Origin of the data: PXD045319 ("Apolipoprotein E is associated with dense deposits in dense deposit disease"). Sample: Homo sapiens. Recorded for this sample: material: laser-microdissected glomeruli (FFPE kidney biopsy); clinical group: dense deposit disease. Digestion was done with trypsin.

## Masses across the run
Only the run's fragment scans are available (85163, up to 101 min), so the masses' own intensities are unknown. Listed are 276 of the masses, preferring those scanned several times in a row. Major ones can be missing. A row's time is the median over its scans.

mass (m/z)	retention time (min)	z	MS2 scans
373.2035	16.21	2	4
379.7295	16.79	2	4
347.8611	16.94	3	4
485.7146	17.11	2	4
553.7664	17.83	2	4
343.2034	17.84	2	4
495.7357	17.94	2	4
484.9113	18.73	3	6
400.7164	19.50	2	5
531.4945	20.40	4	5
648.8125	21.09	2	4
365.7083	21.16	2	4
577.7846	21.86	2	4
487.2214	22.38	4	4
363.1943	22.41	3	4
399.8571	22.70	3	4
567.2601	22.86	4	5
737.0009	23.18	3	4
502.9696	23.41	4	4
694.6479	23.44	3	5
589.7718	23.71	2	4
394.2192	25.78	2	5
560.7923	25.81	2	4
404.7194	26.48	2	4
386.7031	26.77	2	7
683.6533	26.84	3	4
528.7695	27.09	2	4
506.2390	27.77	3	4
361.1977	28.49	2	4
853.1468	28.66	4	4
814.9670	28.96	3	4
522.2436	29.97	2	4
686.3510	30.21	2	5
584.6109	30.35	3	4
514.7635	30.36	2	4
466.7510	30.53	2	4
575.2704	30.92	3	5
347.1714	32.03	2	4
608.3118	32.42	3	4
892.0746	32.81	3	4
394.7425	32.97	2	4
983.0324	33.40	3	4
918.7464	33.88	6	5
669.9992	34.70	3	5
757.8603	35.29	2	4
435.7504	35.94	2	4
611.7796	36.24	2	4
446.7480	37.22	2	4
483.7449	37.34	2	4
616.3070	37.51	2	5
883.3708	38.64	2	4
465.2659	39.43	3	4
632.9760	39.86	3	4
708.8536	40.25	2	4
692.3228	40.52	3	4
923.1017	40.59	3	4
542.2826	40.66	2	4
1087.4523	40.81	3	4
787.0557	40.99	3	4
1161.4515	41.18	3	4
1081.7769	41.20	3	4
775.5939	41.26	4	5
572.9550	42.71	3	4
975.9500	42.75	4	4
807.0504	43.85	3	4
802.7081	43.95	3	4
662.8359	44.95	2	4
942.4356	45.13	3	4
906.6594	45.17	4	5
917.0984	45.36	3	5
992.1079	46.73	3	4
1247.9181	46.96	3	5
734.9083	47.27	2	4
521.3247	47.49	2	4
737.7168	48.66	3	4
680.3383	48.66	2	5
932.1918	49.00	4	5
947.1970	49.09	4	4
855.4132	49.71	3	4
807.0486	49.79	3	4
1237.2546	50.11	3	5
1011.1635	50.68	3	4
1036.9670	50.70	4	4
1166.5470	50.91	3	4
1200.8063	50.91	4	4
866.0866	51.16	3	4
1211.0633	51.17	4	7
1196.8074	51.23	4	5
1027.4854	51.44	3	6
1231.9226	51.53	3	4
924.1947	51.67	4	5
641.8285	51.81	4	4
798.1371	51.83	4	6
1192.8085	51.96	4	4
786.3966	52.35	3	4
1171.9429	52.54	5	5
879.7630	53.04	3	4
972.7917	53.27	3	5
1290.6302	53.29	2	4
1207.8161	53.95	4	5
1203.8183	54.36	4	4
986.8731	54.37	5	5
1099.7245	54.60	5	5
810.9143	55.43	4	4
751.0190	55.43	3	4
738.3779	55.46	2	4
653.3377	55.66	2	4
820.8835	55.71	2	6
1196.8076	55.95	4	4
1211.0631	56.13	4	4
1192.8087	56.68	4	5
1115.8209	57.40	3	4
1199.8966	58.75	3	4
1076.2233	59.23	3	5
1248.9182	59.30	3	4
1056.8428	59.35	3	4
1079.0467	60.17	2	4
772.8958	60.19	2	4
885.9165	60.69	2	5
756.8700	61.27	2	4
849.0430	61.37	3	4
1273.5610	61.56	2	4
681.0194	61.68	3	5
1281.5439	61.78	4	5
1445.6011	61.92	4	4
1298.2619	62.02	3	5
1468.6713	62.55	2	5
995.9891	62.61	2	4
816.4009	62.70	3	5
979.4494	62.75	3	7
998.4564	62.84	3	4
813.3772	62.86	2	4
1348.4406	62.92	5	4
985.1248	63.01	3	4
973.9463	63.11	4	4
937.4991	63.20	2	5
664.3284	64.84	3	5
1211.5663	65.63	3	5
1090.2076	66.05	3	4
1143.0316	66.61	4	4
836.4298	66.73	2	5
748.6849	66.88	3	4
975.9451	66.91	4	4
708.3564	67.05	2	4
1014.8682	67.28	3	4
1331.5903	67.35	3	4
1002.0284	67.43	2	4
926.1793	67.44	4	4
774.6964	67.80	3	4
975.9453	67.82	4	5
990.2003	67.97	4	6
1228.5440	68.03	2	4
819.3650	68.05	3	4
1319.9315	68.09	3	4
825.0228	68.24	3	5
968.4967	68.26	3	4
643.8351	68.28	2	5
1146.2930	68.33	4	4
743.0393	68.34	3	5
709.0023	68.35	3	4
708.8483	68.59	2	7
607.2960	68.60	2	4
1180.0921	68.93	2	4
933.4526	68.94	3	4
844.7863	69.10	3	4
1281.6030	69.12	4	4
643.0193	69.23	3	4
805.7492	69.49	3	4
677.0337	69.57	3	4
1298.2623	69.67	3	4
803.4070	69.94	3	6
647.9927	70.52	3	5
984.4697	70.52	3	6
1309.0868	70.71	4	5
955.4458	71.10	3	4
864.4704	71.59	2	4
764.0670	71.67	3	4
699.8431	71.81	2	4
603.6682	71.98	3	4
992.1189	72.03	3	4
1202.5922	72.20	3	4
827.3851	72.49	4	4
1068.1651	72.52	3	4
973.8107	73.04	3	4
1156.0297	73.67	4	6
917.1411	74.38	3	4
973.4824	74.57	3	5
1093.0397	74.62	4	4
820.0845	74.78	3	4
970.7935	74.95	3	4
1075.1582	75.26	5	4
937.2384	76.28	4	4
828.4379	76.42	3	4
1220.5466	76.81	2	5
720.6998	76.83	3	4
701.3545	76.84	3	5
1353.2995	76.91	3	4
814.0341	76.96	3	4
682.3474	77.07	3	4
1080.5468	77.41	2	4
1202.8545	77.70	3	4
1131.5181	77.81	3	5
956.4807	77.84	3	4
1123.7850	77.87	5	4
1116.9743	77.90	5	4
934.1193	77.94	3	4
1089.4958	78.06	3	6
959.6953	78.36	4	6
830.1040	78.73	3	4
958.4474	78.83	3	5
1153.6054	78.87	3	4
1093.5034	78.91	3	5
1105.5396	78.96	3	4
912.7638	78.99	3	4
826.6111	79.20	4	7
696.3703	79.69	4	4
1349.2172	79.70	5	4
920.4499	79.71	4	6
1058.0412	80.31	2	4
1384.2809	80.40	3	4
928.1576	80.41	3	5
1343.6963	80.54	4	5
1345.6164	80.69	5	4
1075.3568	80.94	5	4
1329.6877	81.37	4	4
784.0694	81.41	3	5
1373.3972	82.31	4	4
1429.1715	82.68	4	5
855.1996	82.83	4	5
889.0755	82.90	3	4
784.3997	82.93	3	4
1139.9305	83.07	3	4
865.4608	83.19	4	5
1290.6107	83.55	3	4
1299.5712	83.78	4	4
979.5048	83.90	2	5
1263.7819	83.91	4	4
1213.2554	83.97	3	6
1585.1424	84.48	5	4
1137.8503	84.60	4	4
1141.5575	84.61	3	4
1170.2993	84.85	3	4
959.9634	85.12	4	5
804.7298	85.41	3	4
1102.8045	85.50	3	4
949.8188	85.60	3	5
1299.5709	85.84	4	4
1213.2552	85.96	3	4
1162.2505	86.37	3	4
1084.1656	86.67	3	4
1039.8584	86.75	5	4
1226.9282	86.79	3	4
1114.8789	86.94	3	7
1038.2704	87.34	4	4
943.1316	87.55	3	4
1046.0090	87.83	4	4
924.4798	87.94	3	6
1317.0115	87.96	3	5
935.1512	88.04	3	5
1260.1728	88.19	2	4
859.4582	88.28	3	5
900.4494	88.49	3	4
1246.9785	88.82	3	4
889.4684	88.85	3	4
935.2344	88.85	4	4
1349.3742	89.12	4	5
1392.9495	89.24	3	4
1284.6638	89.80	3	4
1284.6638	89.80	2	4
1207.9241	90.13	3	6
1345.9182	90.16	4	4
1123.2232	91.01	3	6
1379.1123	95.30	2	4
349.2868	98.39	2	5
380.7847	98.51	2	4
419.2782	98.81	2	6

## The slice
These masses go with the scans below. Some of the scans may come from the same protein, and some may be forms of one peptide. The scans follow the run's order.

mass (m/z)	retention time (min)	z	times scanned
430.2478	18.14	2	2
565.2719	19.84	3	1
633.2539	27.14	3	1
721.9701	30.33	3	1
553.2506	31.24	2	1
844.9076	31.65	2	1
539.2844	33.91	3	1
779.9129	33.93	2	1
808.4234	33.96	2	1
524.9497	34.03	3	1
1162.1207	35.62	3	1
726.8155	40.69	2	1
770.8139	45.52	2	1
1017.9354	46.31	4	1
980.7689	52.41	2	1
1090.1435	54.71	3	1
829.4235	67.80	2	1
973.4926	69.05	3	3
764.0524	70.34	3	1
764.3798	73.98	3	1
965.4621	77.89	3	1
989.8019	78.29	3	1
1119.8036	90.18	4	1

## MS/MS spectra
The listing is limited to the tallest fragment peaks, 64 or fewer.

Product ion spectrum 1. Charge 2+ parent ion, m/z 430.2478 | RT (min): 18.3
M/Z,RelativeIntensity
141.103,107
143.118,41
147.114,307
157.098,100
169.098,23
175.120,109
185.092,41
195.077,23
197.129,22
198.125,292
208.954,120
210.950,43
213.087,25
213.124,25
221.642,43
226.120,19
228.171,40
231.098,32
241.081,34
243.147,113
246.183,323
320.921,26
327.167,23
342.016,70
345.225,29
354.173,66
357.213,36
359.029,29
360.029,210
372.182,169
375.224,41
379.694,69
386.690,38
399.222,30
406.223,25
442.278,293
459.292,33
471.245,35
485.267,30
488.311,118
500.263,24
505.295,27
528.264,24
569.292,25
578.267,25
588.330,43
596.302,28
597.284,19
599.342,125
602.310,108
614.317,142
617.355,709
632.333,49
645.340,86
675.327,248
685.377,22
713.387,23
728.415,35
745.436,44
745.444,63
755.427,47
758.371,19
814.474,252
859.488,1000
Peak labels:
- 147.114: y1
- 246.183: y2
- 375.224: y3
- 488.311: y4
- 617.355: y5
- 745.444: y6
- 243.147: b2
- 614.317: b5
- 713.387: b6
- 228.171: y2-H2O
- 357.213: y3-H2O
- 599.342: y5-H2O
- 226.120: b2-NH3
- 596.302: b5-H2O
- 859.488: parent
- 471.245: int. ELEV
Peptide matches:
#1 [+57.0215]-GKELEVK	very likely
From: Laminin subunit gamma-1 (LAMC1, P11047) (or a close relative)

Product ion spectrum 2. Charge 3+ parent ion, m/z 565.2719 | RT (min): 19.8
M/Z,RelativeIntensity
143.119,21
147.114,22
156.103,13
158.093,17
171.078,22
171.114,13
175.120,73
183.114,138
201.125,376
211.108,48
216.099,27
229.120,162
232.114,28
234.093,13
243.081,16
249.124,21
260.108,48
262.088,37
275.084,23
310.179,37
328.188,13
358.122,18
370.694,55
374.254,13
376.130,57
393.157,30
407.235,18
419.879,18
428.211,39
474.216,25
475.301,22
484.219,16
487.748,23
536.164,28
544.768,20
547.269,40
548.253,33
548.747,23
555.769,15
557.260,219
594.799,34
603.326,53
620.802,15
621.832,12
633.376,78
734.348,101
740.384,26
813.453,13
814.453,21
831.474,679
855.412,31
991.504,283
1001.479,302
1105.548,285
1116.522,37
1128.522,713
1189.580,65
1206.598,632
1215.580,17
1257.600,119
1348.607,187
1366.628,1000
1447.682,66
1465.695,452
Peak labels:
- 175.120: y1
- 374.254: y3
- 475.301: y4
- 633.376: y6
- 831.474: y8
- 991.504: y9
- 1105.548: y10
- 1206.598: y11
- 1366.628: y12
- 1465.695: y13
- 229.120: b2
- 328.188: b3
- 158.093: y1-NH3
- 814.453: y8-NH3
- 407.235: y8-H2O²⁺
- 544.768: y10-NH3²⁺
- 1189.580: y11-NH3
- 594.799: y11-H2O²⁺
- 1348.607: y12-H2O
- 1447.682: y13-H2O
- 211.108: b2-H2O
- 310.179: b3-H2O
- 201.125: a2
- 216.099: int. TN
- 232.114: int. VC[+57.0215]-CO
- 234.093: int. C[+57.0215]T-CO
- 260.108: int. VC[+57.0215]
- 262.088: int. C[+57.0215]T
- 275.084: int. NC[+57.0215]
- 358.122: int. C[+57.0215]TN-H2O
- 376.130: int. C[+57.0215]TN
- 536.164: int. C[+57.0215]TNC[+57.0215]
Peptide matches:
#1 EVVC[+57.0215]TNC[+57.0215]PTGTTGK[+14.0157]R	very likely
From: Laminin subunit gamma-1 (LAMC1, P11047)

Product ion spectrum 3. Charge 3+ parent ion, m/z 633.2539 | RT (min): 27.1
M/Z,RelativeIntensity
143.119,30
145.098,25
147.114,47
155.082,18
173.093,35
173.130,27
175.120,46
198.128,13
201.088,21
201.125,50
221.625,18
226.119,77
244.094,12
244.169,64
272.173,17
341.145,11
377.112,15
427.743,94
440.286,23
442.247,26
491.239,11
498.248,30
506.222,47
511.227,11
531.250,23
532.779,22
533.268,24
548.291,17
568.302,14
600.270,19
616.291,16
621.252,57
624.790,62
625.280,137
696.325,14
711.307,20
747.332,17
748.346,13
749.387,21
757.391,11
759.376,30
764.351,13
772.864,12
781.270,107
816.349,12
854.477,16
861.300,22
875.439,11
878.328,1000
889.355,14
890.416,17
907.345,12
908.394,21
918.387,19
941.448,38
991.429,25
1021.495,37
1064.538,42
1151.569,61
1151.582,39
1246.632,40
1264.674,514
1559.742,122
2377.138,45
Peak labels:
- 175.120: y1
- 506.222: y4
- 621.252: y5
- 781.270: y6
- 878.328: y7
- 991.429: y8
- 173.093: b2
- 531.250: b6
- 747.332: b8
- 907.345: b9
- 861.300: y7-NH3
- 155.082: b2-H2O
- 226.119: b3-H2O
- 600.270: b7-H2O
- 889.355: b9-H2O
- 145.098: a2
- 201.088: int. AE
Peptide matches:
#1 ATAESASEC[+57.0215]LPC[+57.0215]DC[+57.0215]NGR	near certain
From: Laminin subunit gamma-1 (LAMC1, P11047)

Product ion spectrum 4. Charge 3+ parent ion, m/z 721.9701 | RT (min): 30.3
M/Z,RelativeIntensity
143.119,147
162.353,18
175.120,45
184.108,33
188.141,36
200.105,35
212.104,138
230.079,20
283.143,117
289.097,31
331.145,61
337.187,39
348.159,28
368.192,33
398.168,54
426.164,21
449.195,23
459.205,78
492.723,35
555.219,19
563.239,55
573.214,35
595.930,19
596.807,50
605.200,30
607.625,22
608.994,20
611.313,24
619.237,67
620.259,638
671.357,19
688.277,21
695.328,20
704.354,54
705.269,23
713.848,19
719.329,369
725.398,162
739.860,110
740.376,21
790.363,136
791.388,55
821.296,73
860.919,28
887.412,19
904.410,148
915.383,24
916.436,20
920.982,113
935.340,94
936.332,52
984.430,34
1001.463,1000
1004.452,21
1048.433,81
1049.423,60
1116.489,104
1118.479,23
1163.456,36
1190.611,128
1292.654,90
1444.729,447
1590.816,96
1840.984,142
Peak labels:
- 175.120: y1
- 449.195: y3
- 563.239: y4
- 620.259: y5
- 719.329: y6
- 790.363: y7
- 904.410: y8
- 1001.463: y9
- 1116.489: y10
- 331.145: b2
- 459.205: b3
- 619.237: b4
- 821.296: b6
- 935.340: b7
- 1048.433: b8
- 1163.456: b9
- 984.430: y9-NH3
- 492.723: y9-NH3²⁺
- 143.119: a1
- 184.108: int. PN-CO
- 212.104: int. PN
- 230.079: int. DN
- 283.143: int. PNA
- 289.097: int. C[+57.0215]Q
- 398.168: int. DPNA
Peptide matches:
#1 [+57.0215]-LC[+57.0215]QC[+57.0215]SDNIDPNAVGNC[+57.0215]NR	very likely
From: Laminin subunit gamma-1 (LAMC1, P11047)

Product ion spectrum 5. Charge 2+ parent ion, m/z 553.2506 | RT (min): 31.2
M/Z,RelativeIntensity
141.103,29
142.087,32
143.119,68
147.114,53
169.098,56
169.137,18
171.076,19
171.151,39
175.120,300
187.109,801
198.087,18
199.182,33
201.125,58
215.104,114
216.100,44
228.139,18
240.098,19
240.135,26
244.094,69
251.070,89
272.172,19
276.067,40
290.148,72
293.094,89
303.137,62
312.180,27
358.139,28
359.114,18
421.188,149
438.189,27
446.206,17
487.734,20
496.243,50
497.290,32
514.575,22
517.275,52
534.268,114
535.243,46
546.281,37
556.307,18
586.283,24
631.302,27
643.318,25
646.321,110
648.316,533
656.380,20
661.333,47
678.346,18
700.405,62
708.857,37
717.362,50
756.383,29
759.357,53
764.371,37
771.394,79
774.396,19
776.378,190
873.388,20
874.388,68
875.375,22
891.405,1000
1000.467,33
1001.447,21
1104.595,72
Peak labels:
- 175.120: y1
- 290.148: y2
- 421.188: y3
- 534.268: y4
- 648.316: y5
- 776.378: y6
- 891.405: y7
- 446.206: y7²⁺
- 215.104: b2
- 759.357: y6-NH3
- 873.388: y7-H2O
- 187.109: a2
- 216.100: int. DQ-CO
- 244.094: int. DQ
- 358.139: int. DQN
Peptide matches:
#1 DVDQNLMDR	near certain
From: Laminin subunit gamma-1 (LAMC1, P11047)

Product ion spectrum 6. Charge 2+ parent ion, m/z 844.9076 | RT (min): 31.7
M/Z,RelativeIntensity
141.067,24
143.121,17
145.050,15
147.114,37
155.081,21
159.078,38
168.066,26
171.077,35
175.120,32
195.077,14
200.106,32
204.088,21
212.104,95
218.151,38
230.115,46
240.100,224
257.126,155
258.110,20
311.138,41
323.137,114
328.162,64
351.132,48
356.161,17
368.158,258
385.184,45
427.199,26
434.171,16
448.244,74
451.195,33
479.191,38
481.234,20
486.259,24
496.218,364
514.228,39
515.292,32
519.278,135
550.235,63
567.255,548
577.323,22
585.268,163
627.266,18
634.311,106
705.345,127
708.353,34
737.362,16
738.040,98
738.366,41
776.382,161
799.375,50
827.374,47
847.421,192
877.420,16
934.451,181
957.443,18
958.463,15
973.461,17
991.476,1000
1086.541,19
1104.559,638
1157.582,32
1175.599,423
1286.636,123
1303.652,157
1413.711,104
Peak labels:
- 147.114: y1
- 218.151: y2
- 448.244: y4
- 519.278: y5
- 634.311: y6
- 705.345: y7
- 776.382: y8
- 847.421: y9
- 934.451: y10
- 991.476: y11
- 1104.559: y12
- 1175.599: y13
- 1303.652: y14
- 258.110: b2
- 514.228: b4
- 585.268: b5
- 973.461: y11-H2O
- 1086.541: y12-H2O
- 1157.582: y13-H2O
- 1286.636: y14-NH3
- 1413.711: y15-H2O
- 240.100: b2-H2O
- 368.158: b3-H2O
- 496.218: b4-H2O
- 567.255: b5-H2O
- 737.362: b7-H2O
- 159.078: a1
- 230.115: a2
- 200.106: int. AQ
- 257.126: int. QQ
- 328.162: int. AQQ
Peptide matches:
#1 [+57.0215]-EAQQALGSAAADATEAK	long shot
#2 E[+57.0215]AQQALGSAAADATEAK	long shot
The site of the modification is ambiguous.
From: Laminin subunit gamma-1 (LAMC1, P11047), if the peptide is right

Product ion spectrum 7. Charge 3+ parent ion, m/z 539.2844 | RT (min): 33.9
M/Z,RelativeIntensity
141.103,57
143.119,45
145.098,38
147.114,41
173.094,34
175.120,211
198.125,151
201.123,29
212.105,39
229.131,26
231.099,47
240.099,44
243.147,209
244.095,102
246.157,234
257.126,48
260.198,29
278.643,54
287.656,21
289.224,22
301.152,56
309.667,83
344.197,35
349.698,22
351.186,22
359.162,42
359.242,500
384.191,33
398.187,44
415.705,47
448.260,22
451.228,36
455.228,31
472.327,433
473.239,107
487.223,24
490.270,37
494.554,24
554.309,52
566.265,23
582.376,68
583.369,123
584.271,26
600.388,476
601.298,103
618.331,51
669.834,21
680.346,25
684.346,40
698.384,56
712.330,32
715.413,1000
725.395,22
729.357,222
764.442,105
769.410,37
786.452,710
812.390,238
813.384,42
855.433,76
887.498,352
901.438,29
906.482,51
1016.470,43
Peak labels:
- 175.120: y1
- 246.157: y2
- 359.242: y3
- 472.327: y4
- 600.388: y5
- 715.413: y6
- 786.452: y7
- 887.498: y8
- 243.147: b2
- 344.197: b3
- 473.239: b4
- 601.298: b5
- 301.152: b5²⁺
- 729.357: b6
- 415.705: b7²⁺
- 901.438: b8
- 451.228: b8²⁺
- 1016.470: b9
- 229.131: y2-NH3
- 698.384: y6-NH3
- 349.698: y6-NH3²⁺
- 455.228: b4-H2O
- 584.271: b5-NH3
- 712.330: b6-NH3
- 812.390: b7-H2O
- 813.384: b7-NH3
- 145.098: int. TA-CO
- 173.094: int. TA
- 231.099: int. TE
- 244.095: int. DQ
- 257.126: int. QQ
Peptide matches:
#1 [+57.0215]-GKTEQQTADQLLAR	toss-up
#2 GK[+57.0215]TEQQTADQLLAR	long shot
The site of the modification is ambiguous.
From: Laminin subunit gamma-1 (LAMC1, P11047), if the peptide is right

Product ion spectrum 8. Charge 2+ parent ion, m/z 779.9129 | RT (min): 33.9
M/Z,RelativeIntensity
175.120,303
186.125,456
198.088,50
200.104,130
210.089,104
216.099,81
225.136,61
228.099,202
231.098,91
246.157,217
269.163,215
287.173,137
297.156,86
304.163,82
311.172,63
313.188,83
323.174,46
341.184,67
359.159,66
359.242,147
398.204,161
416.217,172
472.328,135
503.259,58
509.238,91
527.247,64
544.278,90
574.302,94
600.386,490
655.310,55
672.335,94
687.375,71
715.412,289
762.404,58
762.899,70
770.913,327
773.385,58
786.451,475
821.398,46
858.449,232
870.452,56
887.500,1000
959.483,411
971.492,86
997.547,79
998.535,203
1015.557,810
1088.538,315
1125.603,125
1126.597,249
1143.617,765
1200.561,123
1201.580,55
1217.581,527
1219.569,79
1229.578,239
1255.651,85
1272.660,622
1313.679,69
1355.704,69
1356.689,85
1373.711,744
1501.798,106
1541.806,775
Peak labels:
- 175.120: y1
- 246.157: y2
- 359.242: y3
- 472.328: y4
- 600.386: y5
- 715.412: y6
- 786.451: y7
- 887.500: y8
- 1015.557: y9
- 1143.617: y10
- 1272.660: y11
- 1373.711: y12
- 1501.798: y13
- 186.125: b2
- 287.173: b3
- 416.217: b4
- 544.278: b5
- 672.335: b6
- 773.385: b7
- 1313.679: b12
- 997.547: y9-H2O
- 998.535: y9-NH3
- 1125.603: y10-H2O
- 1126.597: y10-NH3
- 1355.704: y12-H2O
- 1356.689: y12-NH3
- 269.163: b3-H2O
- 398.204: b4-H2O
- 527.247: b5-NH3
- 655.310: b6-NH3
- 770.913: parent-H2O²⁺
- 231.098: int. TE
- 359.159: int. TEQ
Peptide matches:
#1 GKTEQQTADQLLAR	near certain
From: Laminin subunit gamma-1 (LAMC1, P11047)

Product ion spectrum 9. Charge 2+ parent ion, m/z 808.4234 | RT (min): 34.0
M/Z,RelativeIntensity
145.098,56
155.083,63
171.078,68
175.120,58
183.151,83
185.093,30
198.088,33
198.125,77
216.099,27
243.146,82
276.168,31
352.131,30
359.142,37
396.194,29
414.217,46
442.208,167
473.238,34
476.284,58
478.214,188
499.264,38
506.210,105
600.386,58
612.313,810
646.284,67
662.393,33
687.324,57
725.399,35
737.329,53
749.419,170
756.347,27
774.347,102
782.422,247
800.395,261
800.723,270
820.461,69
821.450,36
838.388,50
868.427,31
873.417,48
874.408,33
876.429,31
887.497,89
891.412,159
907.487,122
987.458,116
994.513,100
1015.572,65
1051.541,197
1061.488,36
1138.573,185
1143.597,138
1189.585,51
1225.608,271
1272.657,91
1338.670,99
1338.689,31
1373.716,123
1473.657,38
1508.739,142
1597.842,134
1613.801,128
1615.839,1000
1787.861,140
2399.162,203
Peak labels:
- 175.120: y1
- 600.386: y5
- 887.497: y8
- 1272.657: y11
- 1373.716: y12
- 243.146: b2
- 473.238: b4
- 1615.839: parent
Peptide matches:
#1 [+57.0215]-GKTEQQTADQLLAR	long shot
#2 GK[+57.0215]TEQQTADQLLAR	long shot
The site of the modification is ambiguous.
From: Laminin subunit gamma-1 (LAMC1, P11047), if the peptide is right

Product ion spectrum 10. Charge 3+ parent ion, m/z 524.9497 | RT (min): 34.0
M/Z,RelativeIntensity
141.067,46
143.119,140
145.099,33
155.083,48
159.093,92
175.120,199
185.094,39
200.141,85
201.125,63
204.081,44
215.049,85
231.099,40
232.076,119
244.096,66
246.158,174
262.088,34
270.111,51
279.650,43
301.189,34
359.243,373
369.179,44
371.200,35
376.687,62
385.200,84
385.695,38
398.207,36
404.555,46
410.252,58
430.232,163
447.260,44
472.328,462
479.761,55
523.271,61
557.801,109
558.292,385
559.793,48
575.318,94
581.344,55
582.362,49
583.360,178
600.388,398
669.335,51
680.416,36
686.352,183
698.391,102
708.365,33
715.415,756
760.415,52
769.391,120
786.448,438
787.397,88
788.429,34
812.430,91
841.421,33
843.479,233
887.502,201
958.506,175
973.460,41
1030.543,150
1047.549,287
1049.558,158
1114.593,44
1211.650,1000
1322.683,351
Against scan 8, this peptide measures about 14.02 Da heavier. The peaks in common include that scan's y1, y2, y3, y4, y5, y6, y7 and y8. Shifted by that mass: scan 8's b2 to 200.141, b3 to 301.189, b4 to 430.232, b5 to 558.292, b6 to 686.352.
Peak labels:
- 175.120: y1
- 246.158: y2
- 359.243: y3
- 472.328: y4
- 600.388: y5
- 715.415: y6
- 786.448: y7
- 887.502: y8
- 200.141: b2
- 301.189: b3
- 430.232: b4
- 558.292: b5
- 279.650: b5²⁺
- 686.352: b6
- 787.397: b7
- 973.460: b9
- 583.360: y5-NH3
- 698.391: y6-NH3
- 769.391: b7-H2O
- 385.200: b7-H2O²⁺
- 385.695: b7-NH3²⁺
- 231.099: int. TE
- 244.096: int. DQ
Peptide matches:
#1 GK[+14.0157]TEQQTADQLLAR	very likely
From: Laminin subunit gamma-1 (LAMC1, P11047)

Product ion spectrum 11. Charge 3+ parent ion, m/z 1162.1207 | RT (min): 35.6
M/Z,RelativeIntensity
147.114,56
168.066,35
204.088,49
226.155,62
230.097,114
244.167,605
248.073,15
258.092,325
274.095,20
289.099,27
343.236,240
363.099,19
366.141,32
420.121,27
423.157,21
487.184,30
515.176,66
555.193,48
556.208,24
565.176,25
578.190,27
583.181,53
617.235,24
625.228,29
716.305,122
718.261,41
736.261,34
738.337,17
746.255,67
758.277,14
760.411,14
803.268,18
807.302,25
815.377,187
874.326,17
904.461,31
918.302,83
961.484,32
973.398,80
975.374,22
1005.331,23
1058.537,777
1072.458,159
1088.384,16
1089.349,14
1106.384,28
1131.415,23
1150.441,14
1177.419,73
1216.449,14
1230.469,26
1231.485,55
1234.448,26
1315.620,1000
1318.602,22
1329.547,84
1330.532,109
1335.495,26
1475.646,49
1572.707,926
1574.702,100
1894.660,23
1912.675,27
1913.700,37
Peak labels:
- 147.114: y1
- 244.167: y2
- 343.236: y3
- 760.411: y7
- 904.461: y9
- 961.484: y10
- 1058.537: y11
- 1315.620: y13
- 1475.646: y14
- 738.337: y14²⁺
- 1572.707: y15
- 248.073: b2
- 363.099: b3
- 420.121: b4
- 583.181: b5
- 746.255: b6
- 803.268: b7
- 918.302: b8
- 1005.331: b9
- 1106.384: b10
- 1177.419: b11
- 1234.448: b12
- 1335.495: b13
- 1912.675: b18
- 226.155: y2-H2O
- 565.176: b5-H2O
- 1894.660: b18-H2O
- 555.193: a5
- 230.097: int. PC[+57.0215]-CO
- 258.092: int. PC[+57.0215]
- 289.099: int. C[+57.0215]Q
- 423.157: int. SDGY
- 515.176: int. PC[+57.0215]PC[+57.0215]
Peptide matches:
#1 C[+57.0215]SDGYYGDSTAGTSSDC[+57.0215]QPC[+57.0215]PC[+57.0215]PGGSSC[+57.0215]AVVPK	near certain
From: Laminin subunit gamma-1 (LAMC1, P11047)

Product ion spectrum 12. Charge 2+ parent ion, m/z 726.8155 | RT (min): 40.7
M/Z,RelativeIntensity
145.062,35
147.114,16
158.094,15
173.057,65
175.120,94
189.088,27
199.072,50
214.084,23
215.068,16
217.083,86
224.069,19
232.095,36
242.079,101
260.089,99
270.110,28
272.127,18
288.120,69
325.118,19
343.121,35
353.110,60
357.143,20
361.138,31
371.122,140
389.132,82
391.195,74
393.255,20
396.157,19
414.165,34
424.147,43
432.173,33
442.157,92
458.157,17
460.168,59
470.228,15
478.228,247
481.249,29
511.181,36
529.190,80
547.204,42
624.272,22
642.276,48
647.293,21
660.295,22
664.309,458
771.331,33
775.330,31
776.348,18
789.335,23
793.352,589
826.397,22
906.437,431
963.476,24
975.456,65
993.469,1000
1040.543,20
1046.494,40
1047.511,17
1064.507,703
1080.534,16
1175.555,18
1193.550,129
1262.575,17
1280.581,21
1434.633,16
Peak labels:
- 175.120: y1
- 391.195: y3
- 478.228: y4
- 664.309: y5
- 793.352: y6
- 906.437: y7
- 993.469: y8
- 1064.507: y9
- 1193.550: y10
- 1280.581: y11
- 173.057: b2
- 260.089: b3
- 389.132: b4
- 460.168: b5
- 547.204: b6
- 789.335: b8
- 158.094: y1-NH3
- 975.456: y8-H2O
- 1046.494: y9-H2O
- 1262.575: y11-H2O
- 242.079: b3-H2O
- 371.122: b4-H2O
- 442.157: b5-H2O
- 529.190: b6-H2O
- 642.276: b7-H2O
- 145.062: a2
- 232.095: a3
- 361.138: a4
- 432.173: a5
- 189.088: int. SE-CO
- 199.072: int. SE-H2O
- 217.083: int. SE
- 270.110: int. SEA-H2O
- 288.120: int. SEA
Peptide matches:
#1 DGSEASLEWSSER	near certain
From: Laminin subunit gamma-1 (LAMC1, P11047)

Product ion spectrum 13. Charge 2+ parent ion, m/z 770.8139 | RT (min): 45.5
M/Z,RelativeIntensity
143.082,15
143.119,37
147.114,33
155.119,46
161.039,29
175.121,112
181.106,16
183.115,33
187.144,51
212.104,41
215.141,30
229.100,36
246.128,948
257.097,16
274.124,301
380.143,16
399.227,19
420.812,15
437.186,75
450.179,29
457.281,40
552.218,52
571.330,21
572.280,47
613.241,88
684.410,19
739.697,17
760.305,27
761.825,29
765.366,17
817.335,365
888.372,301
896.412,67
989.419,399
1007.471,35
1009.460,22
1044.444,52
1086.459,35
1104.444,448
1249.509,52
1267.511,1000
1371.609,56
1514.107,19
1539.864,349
Peak labels:
- 175.121: y1
- 450.179: y3
- 613.241: y4
- 760.305: y5
- 817.335: y6
- 888.372: y7
- 989.419: y8
- 1104.444: y9
- 1267.511: y10
- 274.124: b2
- 437.186: b3
- 552.218: b4
- 1249.509: y10-H2O
- 246.128: a2
Peptide matches:
#1 C[+57.0215]IYN[+0.9840]TAGFYC[+57.0215]DR	near certain
From: Laminin subunit gamma-1 (LAMC1, P11047)

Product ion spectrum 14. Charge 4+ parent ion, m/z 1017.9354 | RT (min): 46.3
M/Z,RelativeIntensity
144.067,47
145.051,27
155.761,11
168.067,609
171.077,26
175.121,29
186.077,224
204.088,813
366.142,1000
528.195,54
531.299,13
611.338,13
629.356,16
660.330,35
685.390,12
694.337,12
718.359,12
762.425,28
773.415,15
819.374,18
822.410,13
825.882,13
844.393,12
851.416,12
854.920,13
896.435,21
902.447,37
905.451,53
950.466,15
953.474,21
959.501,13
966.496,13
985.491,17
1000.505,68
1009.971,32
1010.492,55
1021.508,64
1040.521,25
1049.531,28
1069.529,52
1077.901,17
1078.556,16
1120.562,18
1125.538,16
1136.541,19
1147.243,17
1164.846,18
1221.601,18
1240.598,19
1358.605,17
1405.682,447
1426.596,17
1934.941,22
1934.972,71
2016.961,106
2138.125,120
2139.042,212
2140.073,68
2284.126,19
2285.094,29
Peak labels:
- 175.121: y1
- 531.299: y4
- 660.330: y5
- 773.415: y6
- 902.447: y7
- 1049.531: y8
- 1120.562: y9
- 1221.601: y10
- 144.067: oxonium HexNAc fragment
- 168.067: oxonium HexNAc-2H2O
- 186.077: oxonium HexNAc-H2O
- 204.088: oxonium HexNAc
- 366.142: oxonium HexHexNAc
- 528.195: oxonium Hex2HexNAc
- 1069.529: Y1²⁺
- 1934.941: Y0
- 2284.126: Y1+Fuc
Peptide matches:
#1 TLAGENQTAFEIEELNR plus an N-glycan near 2134 Da; its composition is open	very likely
From: Laminin subunit gamma-1 (LAMC1, P11047)

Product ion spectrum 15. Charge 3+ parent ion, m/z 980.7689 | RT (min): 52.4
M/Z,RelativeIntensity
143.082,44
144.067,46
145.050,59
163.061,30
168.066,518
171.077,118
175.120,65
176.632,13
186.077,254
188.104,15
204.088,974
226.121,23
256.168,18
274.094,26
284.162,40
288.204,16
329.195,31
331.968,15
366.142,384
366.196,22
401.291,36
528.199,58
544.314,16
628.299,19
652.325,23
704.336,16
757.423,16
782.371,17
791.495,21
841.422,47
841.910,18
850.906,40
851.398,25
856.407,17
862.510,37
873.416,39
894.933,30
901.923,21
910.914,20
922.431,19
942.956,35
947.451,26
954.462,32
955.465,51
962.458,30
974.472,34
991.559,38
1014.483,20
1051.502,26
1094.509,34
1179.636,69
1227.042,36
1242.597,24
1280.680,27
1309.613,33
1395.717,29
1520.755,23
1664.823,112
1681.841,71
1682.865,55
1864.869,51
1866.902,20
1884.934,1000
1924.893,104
Peak labels:
- 175.120: y1
- 288.204: y2
- 401.291: y3
- 862.510: y7
- 991.559: y8
- 1179.636: y10
- 1280.680: y11
- 1395.717: y12
- 782.371: y14-NH3²⁺
- 144.067: oxonium HexNAc fragment
- 168.066: oxonium HexNAc-2H2O
- 186.077: oxonium HexNAc-H2O
- 204.088: oxonium HexNAc
- 366.142: oxonium HexHexNAc
- 528.199: oxonium Hex2HexNAc
- 841.422: Y0²⁺
- 942.956: Y1²⁺
- 1681.841: Y0
- 1884.934: Y1
Peptide matches:
#1 TAN[+1257.4494]DTSTEAYNLLLR picked at isotope +1	very likely
From: Laminin subunit gamma-1 (LAMC1, P11047)

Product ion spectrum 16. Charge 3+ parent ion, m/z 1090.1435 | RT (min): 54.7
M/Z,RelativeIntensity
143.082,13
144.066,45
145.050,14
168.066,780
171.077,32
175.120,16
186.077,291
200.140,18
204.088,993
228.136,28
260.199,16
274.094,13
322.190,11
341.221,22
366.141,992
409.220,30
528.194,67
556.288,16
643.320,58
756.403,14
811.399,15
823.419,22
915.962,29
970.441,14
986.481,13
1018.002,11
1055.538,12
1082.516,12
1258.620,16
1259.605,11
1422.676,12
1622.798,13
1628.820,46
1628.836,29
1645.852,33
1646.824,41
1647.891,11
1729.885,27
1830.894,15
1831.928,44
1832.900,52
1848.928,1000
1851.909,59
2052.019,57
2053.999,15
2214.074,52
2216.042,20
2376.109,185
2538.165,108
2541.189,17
Peak labels:
- 175.120: y1
- 322.190: y2
- 409.220: y3
- 556.288: y4
- 643.320: y5
- 756.403: y6
- 1055.538: y9
- 228.136: b2
- 341.221: b3
- 986.481: b9-NH3
- 200.140: a2
- 144.066: oxonium HexNAc fragment
- 168.066: oxonium HexNAc-2H2O
- 186.077: oxonium HexNAc-H2O
- 204.088: oxonium HexNAc
- 366.141: oxonium HexHexNAc
- 528.194: oxonium Hex2HexNAc
- 823.419: Y0²⁺
- 1645.852: Y0
- 1848.928: Y1
- 2052.019: Y2
- 2214.074: Y3
- 2376.109: Y4
- 2538.165: Y5
Peptide matches:
#1 QVLSYGQN[+1622.5816]LSFSFR	very likely
From: Laminin subunit gamma-1 (LAMC1, P11047)

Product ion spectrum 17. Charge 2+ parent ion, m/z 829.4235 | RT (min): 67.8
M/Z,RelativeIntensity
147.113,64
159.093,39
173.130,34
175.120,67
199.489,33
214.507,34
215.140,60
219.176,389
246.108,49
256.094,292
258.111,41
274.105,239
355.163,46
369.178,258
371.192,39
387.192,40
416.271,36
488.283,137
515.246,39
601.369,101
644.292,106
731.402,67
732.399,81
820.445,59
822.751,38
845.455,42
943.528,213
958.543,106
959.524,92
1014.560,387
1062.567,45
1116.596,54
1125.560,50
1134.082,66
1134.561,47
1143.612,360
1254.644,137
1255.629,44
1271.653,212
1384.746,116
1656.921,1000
Peak labels:
- 147.113: y1
- 488.283: y4
- 601.369: y5
- 943.528: y8
- 1014.560: y9
- 1143.612: y10
- 1271.653: y11
- 1384.746: y12
- 274.105: b2
- 387.192: b3
- 515.246: b4
- 644.292: b5
- 1254.644: y11-NH3
- 256.094: b2-H2O
- 369.178: b3-H2O
- 246.108: a2
- 215.140: int. TL
- 258.111: int. QE
- 371.192: int. LQE
Peptide matches:
#1 [+57.0215]-DTLQEANDILNNLK	toss-up
#2 D[+57.0215]TLQEANDILNNLK	long shot
The site of the modification is ambiguous.
From: Laminin subunit gamma-1 (LAMC1, P11047), if the peptide is right

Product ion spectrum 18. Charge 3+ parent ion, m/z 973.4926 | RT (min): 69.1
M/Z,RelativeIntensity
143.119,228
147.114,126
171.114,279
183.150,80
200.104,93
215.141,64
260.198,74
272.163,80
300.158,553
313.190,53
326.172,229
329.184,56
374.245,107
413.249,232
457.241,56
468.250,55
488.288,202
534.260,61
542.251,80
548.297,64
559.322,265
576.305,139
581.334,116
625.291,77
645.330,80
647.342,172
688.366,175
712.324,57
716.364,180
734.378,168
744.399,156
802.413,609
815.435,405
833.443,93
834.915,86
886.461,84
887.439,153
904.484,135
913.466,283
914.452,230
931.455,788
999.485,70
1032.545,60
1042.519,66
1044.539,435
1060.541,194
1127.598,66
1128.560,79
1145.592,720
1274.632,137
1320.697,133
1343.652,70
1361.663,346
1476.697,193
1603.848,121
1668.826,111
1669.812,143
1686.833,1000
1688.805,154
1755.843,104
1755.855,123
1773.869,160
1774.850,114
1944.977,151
Peak labels:
- 147.114: y1
- 260.198: y2
- 374.245: y3
- 488.288: y4
- 559.322: y5
- 688.366: y6
- 802.413: y7
- 931.455: y8
- 1044.539: y9
- 1145.592: y10
- 1274.632: y11
- 1361.663: y12
- 1476.697: y13
- 1686.833: y15
- 887.439: y16²⁺
- 171.114: b2
- 300.158: b3
- 576.305: b5
- 647.342: b6
- 734.378: b7
- 833.443: b8
- 904.484: b9
- 1032.545: b10
- 1128.560: y10-NH3
- 1343.652: y12-H2O
- 1668.826: y15-H2O
- 1669.812: y15-NH3
- 834.915: y15-H2O²⁺
- 1755.843: y16-H2O
- 999.485: y18-NH3²⁺
- 716.364: b7-H2O
- 815.435: b8-H2O
- 886.461: b9-H2O
- 143.119: a2
- 272.163: a3
- 200.104: int. AQ
- 215.141: int. TL
- 313.190: int. AQL
- 326.172: int. PLD
- 329.184: int. QLS
- 542.251: int. PLDSE
Peptide matches:
#1 AVEIYASVAQLSPLDSETLENEANNIK	near certain
From: Laminin subunit gamma-1 (LAMC1, P11047)

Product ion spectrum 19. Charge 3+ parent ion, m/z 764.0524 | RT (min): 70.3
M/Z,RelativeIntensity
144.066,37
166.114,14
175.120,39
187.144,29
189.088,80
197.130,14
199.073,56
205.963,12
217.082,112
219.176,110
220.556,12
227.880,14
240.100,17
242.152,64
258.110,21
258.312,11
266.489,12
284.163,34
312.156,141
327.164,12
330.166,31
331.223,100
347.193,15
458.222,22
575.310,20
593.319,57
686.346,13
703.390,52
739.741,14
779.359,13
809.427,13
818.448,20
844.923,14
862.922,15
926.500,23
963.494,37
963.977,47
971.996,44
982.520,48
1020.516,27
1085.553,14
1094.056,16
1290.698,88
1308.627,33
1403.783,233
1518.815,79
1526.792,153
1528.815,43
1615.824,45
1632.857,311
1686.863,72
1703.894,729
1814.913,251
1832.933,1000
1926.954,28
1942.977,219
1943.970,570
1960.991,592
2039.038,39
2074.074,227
Peak labels:
- 175.120: y1
- 331.223: y2
- 166.114: y2²⁺
- 593.319: y4
- 1290.698: y10
- 1403.783: y11
- 1518.815: y12
- 1632.857: y13
- 1703.894: y14
- 1832.933: y15
- 1960.991: y16
- 2074.074: y17
- 217.082: b2
- 330.166: b3
- 458.222: b4
- 575.310: y4-H2O
- 1615.824: y13-NH3
- 1686.863: y14-NH3
- 1814.913: y15-H2O
- 1942.977: y16-H2O
- 1943.970: y16-NH3
- 971.996: y16-H2O²⁺
- 199.073: b2-H2O
- 312.156: b3-H2O
- 189.088: a2
- 240.100: int. QE-H2O
- 242.152: int. LQ
- 258.110: int. QE
Peptide matches:
#1 DTLQEANDILNNLKDFDRR	near certain
From: Laminin subunit gamma-1 (LAMC1, P11047)

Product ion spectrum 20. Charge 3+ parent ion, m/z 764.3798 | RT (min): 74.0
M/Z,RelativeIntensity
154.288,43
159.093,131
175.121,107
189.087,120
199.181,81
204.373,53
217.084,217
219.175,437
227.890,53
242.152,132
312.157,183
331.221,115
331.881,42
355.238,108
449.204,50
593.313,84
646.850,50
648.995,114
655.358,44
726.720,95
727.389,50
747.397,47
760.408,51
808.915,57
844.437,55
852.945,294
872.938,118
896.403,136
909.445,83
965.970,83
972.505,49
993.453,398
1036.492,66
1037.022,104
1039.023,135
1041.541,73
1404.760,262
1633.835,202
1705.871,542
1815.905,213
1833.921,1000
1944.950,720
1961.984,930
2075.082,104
Peak labels:
- 175.121: y1
- 331.221: y2
- 593.313: y4
- 1404.760: y11
- 760.408: y12²⁺
- 1633.835: y13
- 852.945: y14²⁺
- 1833.921: y15
- 1961.984: y16
- 2075.082: y17
- 217.084: b2
- 808.915: y13-NH3²⁺
- 844.437: y14-NH3²⁺
- 1815.905: y15-H2O
- 1944.950: y16-NH3
- 972.505: y16-H2O²⁺
- 312.157: b3-H2O
- 189.087: a2
- 242.152: int. LQ
Peptide matches:
#1 DTLQEANDILNN[+0.9840]LKDFDRR	toss-up
#2 DTLQEANDILN[+0.9840]NLKDFDRR	toss-up
The site of the modification is ambiguous.
From: Laminin subunit gamma-1 (LAMC1, P11047)

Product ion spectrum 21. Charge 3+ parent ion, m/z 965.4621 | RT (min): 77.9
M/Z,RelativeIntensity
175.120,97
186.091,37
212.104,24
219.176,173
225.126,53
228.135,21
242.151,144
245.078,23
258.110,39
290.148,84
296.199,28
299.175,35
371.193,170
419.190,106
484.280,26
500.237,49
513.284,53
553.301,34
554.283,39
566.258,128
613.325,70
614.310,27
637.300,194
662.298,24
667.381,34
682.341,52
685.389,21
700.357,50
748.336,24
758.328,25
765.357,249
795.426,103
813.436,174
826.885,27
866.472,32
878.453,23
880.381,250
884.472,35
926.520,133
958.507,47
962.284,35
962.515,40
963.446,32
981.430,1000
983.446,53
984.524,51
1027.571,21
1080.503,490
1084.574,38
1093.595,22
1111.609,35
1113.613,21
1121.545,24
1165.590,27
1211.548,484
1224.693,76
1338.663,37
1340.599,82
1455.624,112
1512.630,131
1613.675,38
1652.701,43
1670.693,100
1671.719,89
Peak labels:
- 175.120: y1
- 290.148: y2
- 419.190: y3
- 566.258: y4
- 637.300: y5
- 765.357: y6
- 880.381: y7
- 981.430: y8
- 1080.503: y9
- 1211.548: y10
- 1340.599: y11
- 1455.624: y12
- 1512.630: y13
- 1613.675: y14
- 1670.693: y15
- 242.151: b2
- 371.193: b3
- 484.280: b4
- 613.325: b5
- 700.357: b6
- 813.436: b7
- 926.520: b8
- 1111.609: b10
- 1224.693: b11
- 748.336: y6-NH3
- 1652.701: y15-H2O
- 225.126: b2-NH3
- 682.341: b6-H2O
- 795.426: b7-H2O
- 1093.595: b10-H2O
- 228.135: int. NL
- 245.078: int. DE
- 258.110: int. QE
- 299.175: int. IAN
- 500.237: int. QELE
Peptide matches:
#1 LQELESLIANLGTGDEMVTDQAFEDR	near certain
From: Laminin subunit gamma-1 (LAMC1, P11047)

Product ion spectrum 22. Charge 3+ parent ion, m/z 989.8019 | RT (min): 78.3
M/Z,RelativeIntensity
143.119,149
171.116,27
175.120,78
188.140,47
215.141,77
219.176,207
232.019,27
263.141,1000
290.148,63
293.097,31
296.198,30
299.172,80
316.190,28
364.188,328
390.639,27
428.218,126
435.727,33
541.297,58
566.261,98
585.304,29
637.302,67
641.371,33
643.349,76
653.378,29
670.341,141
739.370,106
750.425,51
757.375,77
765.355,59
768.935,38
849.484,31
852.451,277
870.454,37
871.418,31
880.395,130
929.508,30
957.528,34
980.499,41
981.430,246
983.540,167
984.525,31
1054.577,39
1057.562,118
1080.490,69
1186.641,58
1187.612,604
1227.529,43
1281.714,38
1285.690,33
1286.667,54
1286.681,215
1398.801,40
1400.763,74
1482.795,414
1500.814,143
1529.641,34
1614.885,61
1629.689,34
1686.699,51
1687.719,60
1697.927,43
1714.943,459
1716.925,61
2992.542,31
Against scan 21, the neutral mass is about 73.02 Da heavier. The peaks in common include scan 21's y1, y2, y4, y5, y6, y7, y8 and y9. Shifted by that mass: scan 21's y14 to 1686.699 (y15 here).
Peak labels:
- 175.120: y1
- 290.148: y2
- 566.261: y4
- 637.302: y5
- 765.355: y6
- 880.395: y7
- 981.430: y8
- 1080.490: y9
- 1227.529: y10
- 1629.689: y14
- 1686.699: y15
- 299.172: b2
- 428.218: b3
- 541.297: b4
- 670.341: b5
- 757.375: b6
- 870.454: b7
- 983.540: b8
- 1054.577: b9
- 1281.714: b11
- 739.370: b6-H2O
- 852.451: b7-H2O
- 143.119: a1
Peptide matches:
#1 [+57.0215]-LQELESLIANLGTGDEM[+15.9949]VTDQAFEDR	likely
From: Laminin subunit gamma-1 (LAMC1, P11047), if the peptide is right

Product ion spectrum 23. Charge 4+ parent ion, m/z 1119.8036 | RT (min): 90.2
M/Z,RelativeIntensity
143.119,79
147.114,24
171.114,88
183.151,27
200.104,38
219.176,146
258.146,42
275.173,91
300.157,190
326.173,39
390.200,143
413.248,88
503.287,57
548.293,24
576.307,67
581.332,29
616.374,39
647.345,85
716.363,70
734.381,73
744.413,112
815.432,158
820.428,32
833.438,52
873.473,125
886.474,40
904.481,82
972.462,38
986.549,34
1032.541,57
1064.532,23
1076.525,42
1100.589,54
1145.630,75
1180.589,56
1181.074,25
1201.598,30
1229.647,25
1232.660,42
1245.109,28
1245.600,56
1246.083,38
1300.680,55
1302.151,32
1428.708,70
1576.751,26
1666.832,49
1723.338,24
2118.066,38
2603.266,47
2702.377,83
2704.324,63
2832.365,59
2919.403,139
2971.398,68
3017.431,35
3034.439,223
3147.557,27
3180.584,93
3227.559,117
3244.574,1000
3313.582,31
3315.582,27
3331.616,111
Compared with scan 18, this peptide measures about 1557.73 Da heavier. Recurring here: scan 18's b3, b5, b6, b7, b8, b9, b10 and y1. Moved by the same mass: that scan's y11 to 2832.365 (y24 here), y12 to 2919.403 (y25 here), y13 to 3034.439 (y26 here), y15 to 3244.574 (y28 here).
Peak labels:
- 147.114: y1
- 275.173: y2
- 390.200: y3
- 503.287: y4
- 616.374: y5
- 873.473: y7
- 986.549: y8
- 1100.589: y9
- 1229.647: y10
- 1300.680: y11
- 1576.751: y13
- 1180.589: y20²⁺
- 1245.109: y21²⁺
- 2832.365: y24
- 2919.403: y25
- 3034.439: y26
- 3147.557: y27
- 3244.574: y28
- 3331.616: y29
- 171.114: b2
- 300.157: b3
- 413.248: b4
- 576.307: b5
- 647.345: b6
- 734.381: b7
- 833.438: b8
- 904.481: b9
- 1032.541: b10
- 1145.630: b11
- 1232.660: b12
- 258.146: y2-NH3
- 3017.431: y26-NH3
- 3180.584: y28-CH4SO
- 3227.559: y28-NH3
- 3313.582: y29-H2O
- 716.363: b7-H2O
- 815.432: b8-H2O
- 886.474: b9-H2O
- 143.119: a2
- 200.104: int. AQ
- 326.173: int. PLD
- 1245.600: y21²⁺ isotope
Peptide matches:
#1 AVEIYASVAQLSPLDSETLENEANNIKM[+15.9949]EAENLEQLIDQK	near certain
From: Laminin subunit gamma-1 (LAMC1, P11047)

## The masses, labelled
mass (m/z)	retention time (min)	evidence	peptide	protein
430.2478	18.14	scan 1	[+57.0215]-GKELEVK	LAMC1 (or a close relative)
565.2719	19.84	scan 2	EVVC[+57.0215]TNC[+57.0215]PTGTTGK[+14.0157]R	LAMC1
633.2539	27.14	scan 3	ATAESASEC[+57.0215]LPC[+57.0215]DC[+57.0215]NGR	LAMC1
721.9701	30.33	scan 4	[+57.0215]-LC[+57.0215]QC[+57.0215]SDNIDPNAVGNC[+57.0215]NR	LAMC1
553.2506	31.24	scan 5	DVDQNLMDR	LAMC1
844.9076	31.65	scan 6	[+57.0215]-EAQQALGSAAADATEAK (only a guess)	LAMC1, if the peptide is right
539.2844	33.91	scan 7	[+57.0215]-GKTEQQTADQLLAR (only a guess)	LAMC1, if the peptide is right
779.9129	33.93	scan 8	GKTEQQTADQLLAR	LAMC1
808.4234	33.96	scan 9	[+57.0215]-GKTEQQTADQLLAR (only a guess)	LAMC1, if the peptide is right
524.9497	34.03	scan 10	GK[+14.0157]TEQQTADQLLAR	LAMC1
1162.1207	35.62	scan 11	C[+57.0215]SDGYYGDSTAGTSSDC[+57.0215]QPC[+57.0215]PC[+57.0215]PGGSSC[+57.0215]AVVPK	LAMC1
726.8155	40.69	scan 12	DGSEASLEWSSER	LAMC1
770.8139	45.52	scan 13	C[+57.0215]IYN[+0.9840]TAGFYC[+57.0215]DR	LAMC1
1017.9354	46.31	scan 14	TLAGENQTAFEIEELNR with an N-glycan of about 2134 Da, composition not settled	LAMC1
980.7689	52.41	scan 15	TAN[+1257.4494]DTSTEAYNLLLR picked at isotope +1	LAMC1
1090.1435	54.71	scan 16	QVLSYGQN[+1622.5816]LSFSFR	LAMC1
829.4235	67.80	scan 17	[+57.0215]-DTLQEANDILNNLK (uncertain)	LAMC1, if the peptide is right
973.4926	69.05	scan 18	AVEIYASVAQLSPLDSETLENEANNIK	LAMC1
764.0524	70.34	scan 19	DTLQEANDILNNLKDFDRR	LAMC1
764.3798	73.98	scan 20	DTLQEANDILNN[+0.9840]LKDFDRR (site uncertain)	LAMC1
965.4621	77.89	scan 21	LQELESLIANLGTGDEMVTDQAFEDR	LAMC1
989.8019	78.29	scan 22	[+57.0215]-LQELESLIANLGTGDEM[+15.9949]VTDQAFEDR (uncertain)	LAMC1, if the peptide is right
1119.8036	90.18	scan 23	AVEIYASVAQLSPLDSETLENEANNIKM[+15.9949]EAENLEQLIDQK	LAMC1

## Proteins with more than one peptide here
- Scans 1, 2, 3, 4, 5, 8, 10, 11, 12, 13, 14, 15, 16, 18, 19, 20, 21 and 23: 16 peptides of Laminin subunit gamma-1 (LAMC1, P11047). These scans cover residues 331-347, 532-544, 569-582, 754-786, 789-803, 827-844, 852-863, 1049-1074, 1094-1102, 1203-1234, 1264-1303, 1316-1322, 1328-1341 and 1358-1376 of its 1609 residues. 1 of the peptides could also come from a close relative. Scans 6, 7, 9, 17 and 22 may belong here too.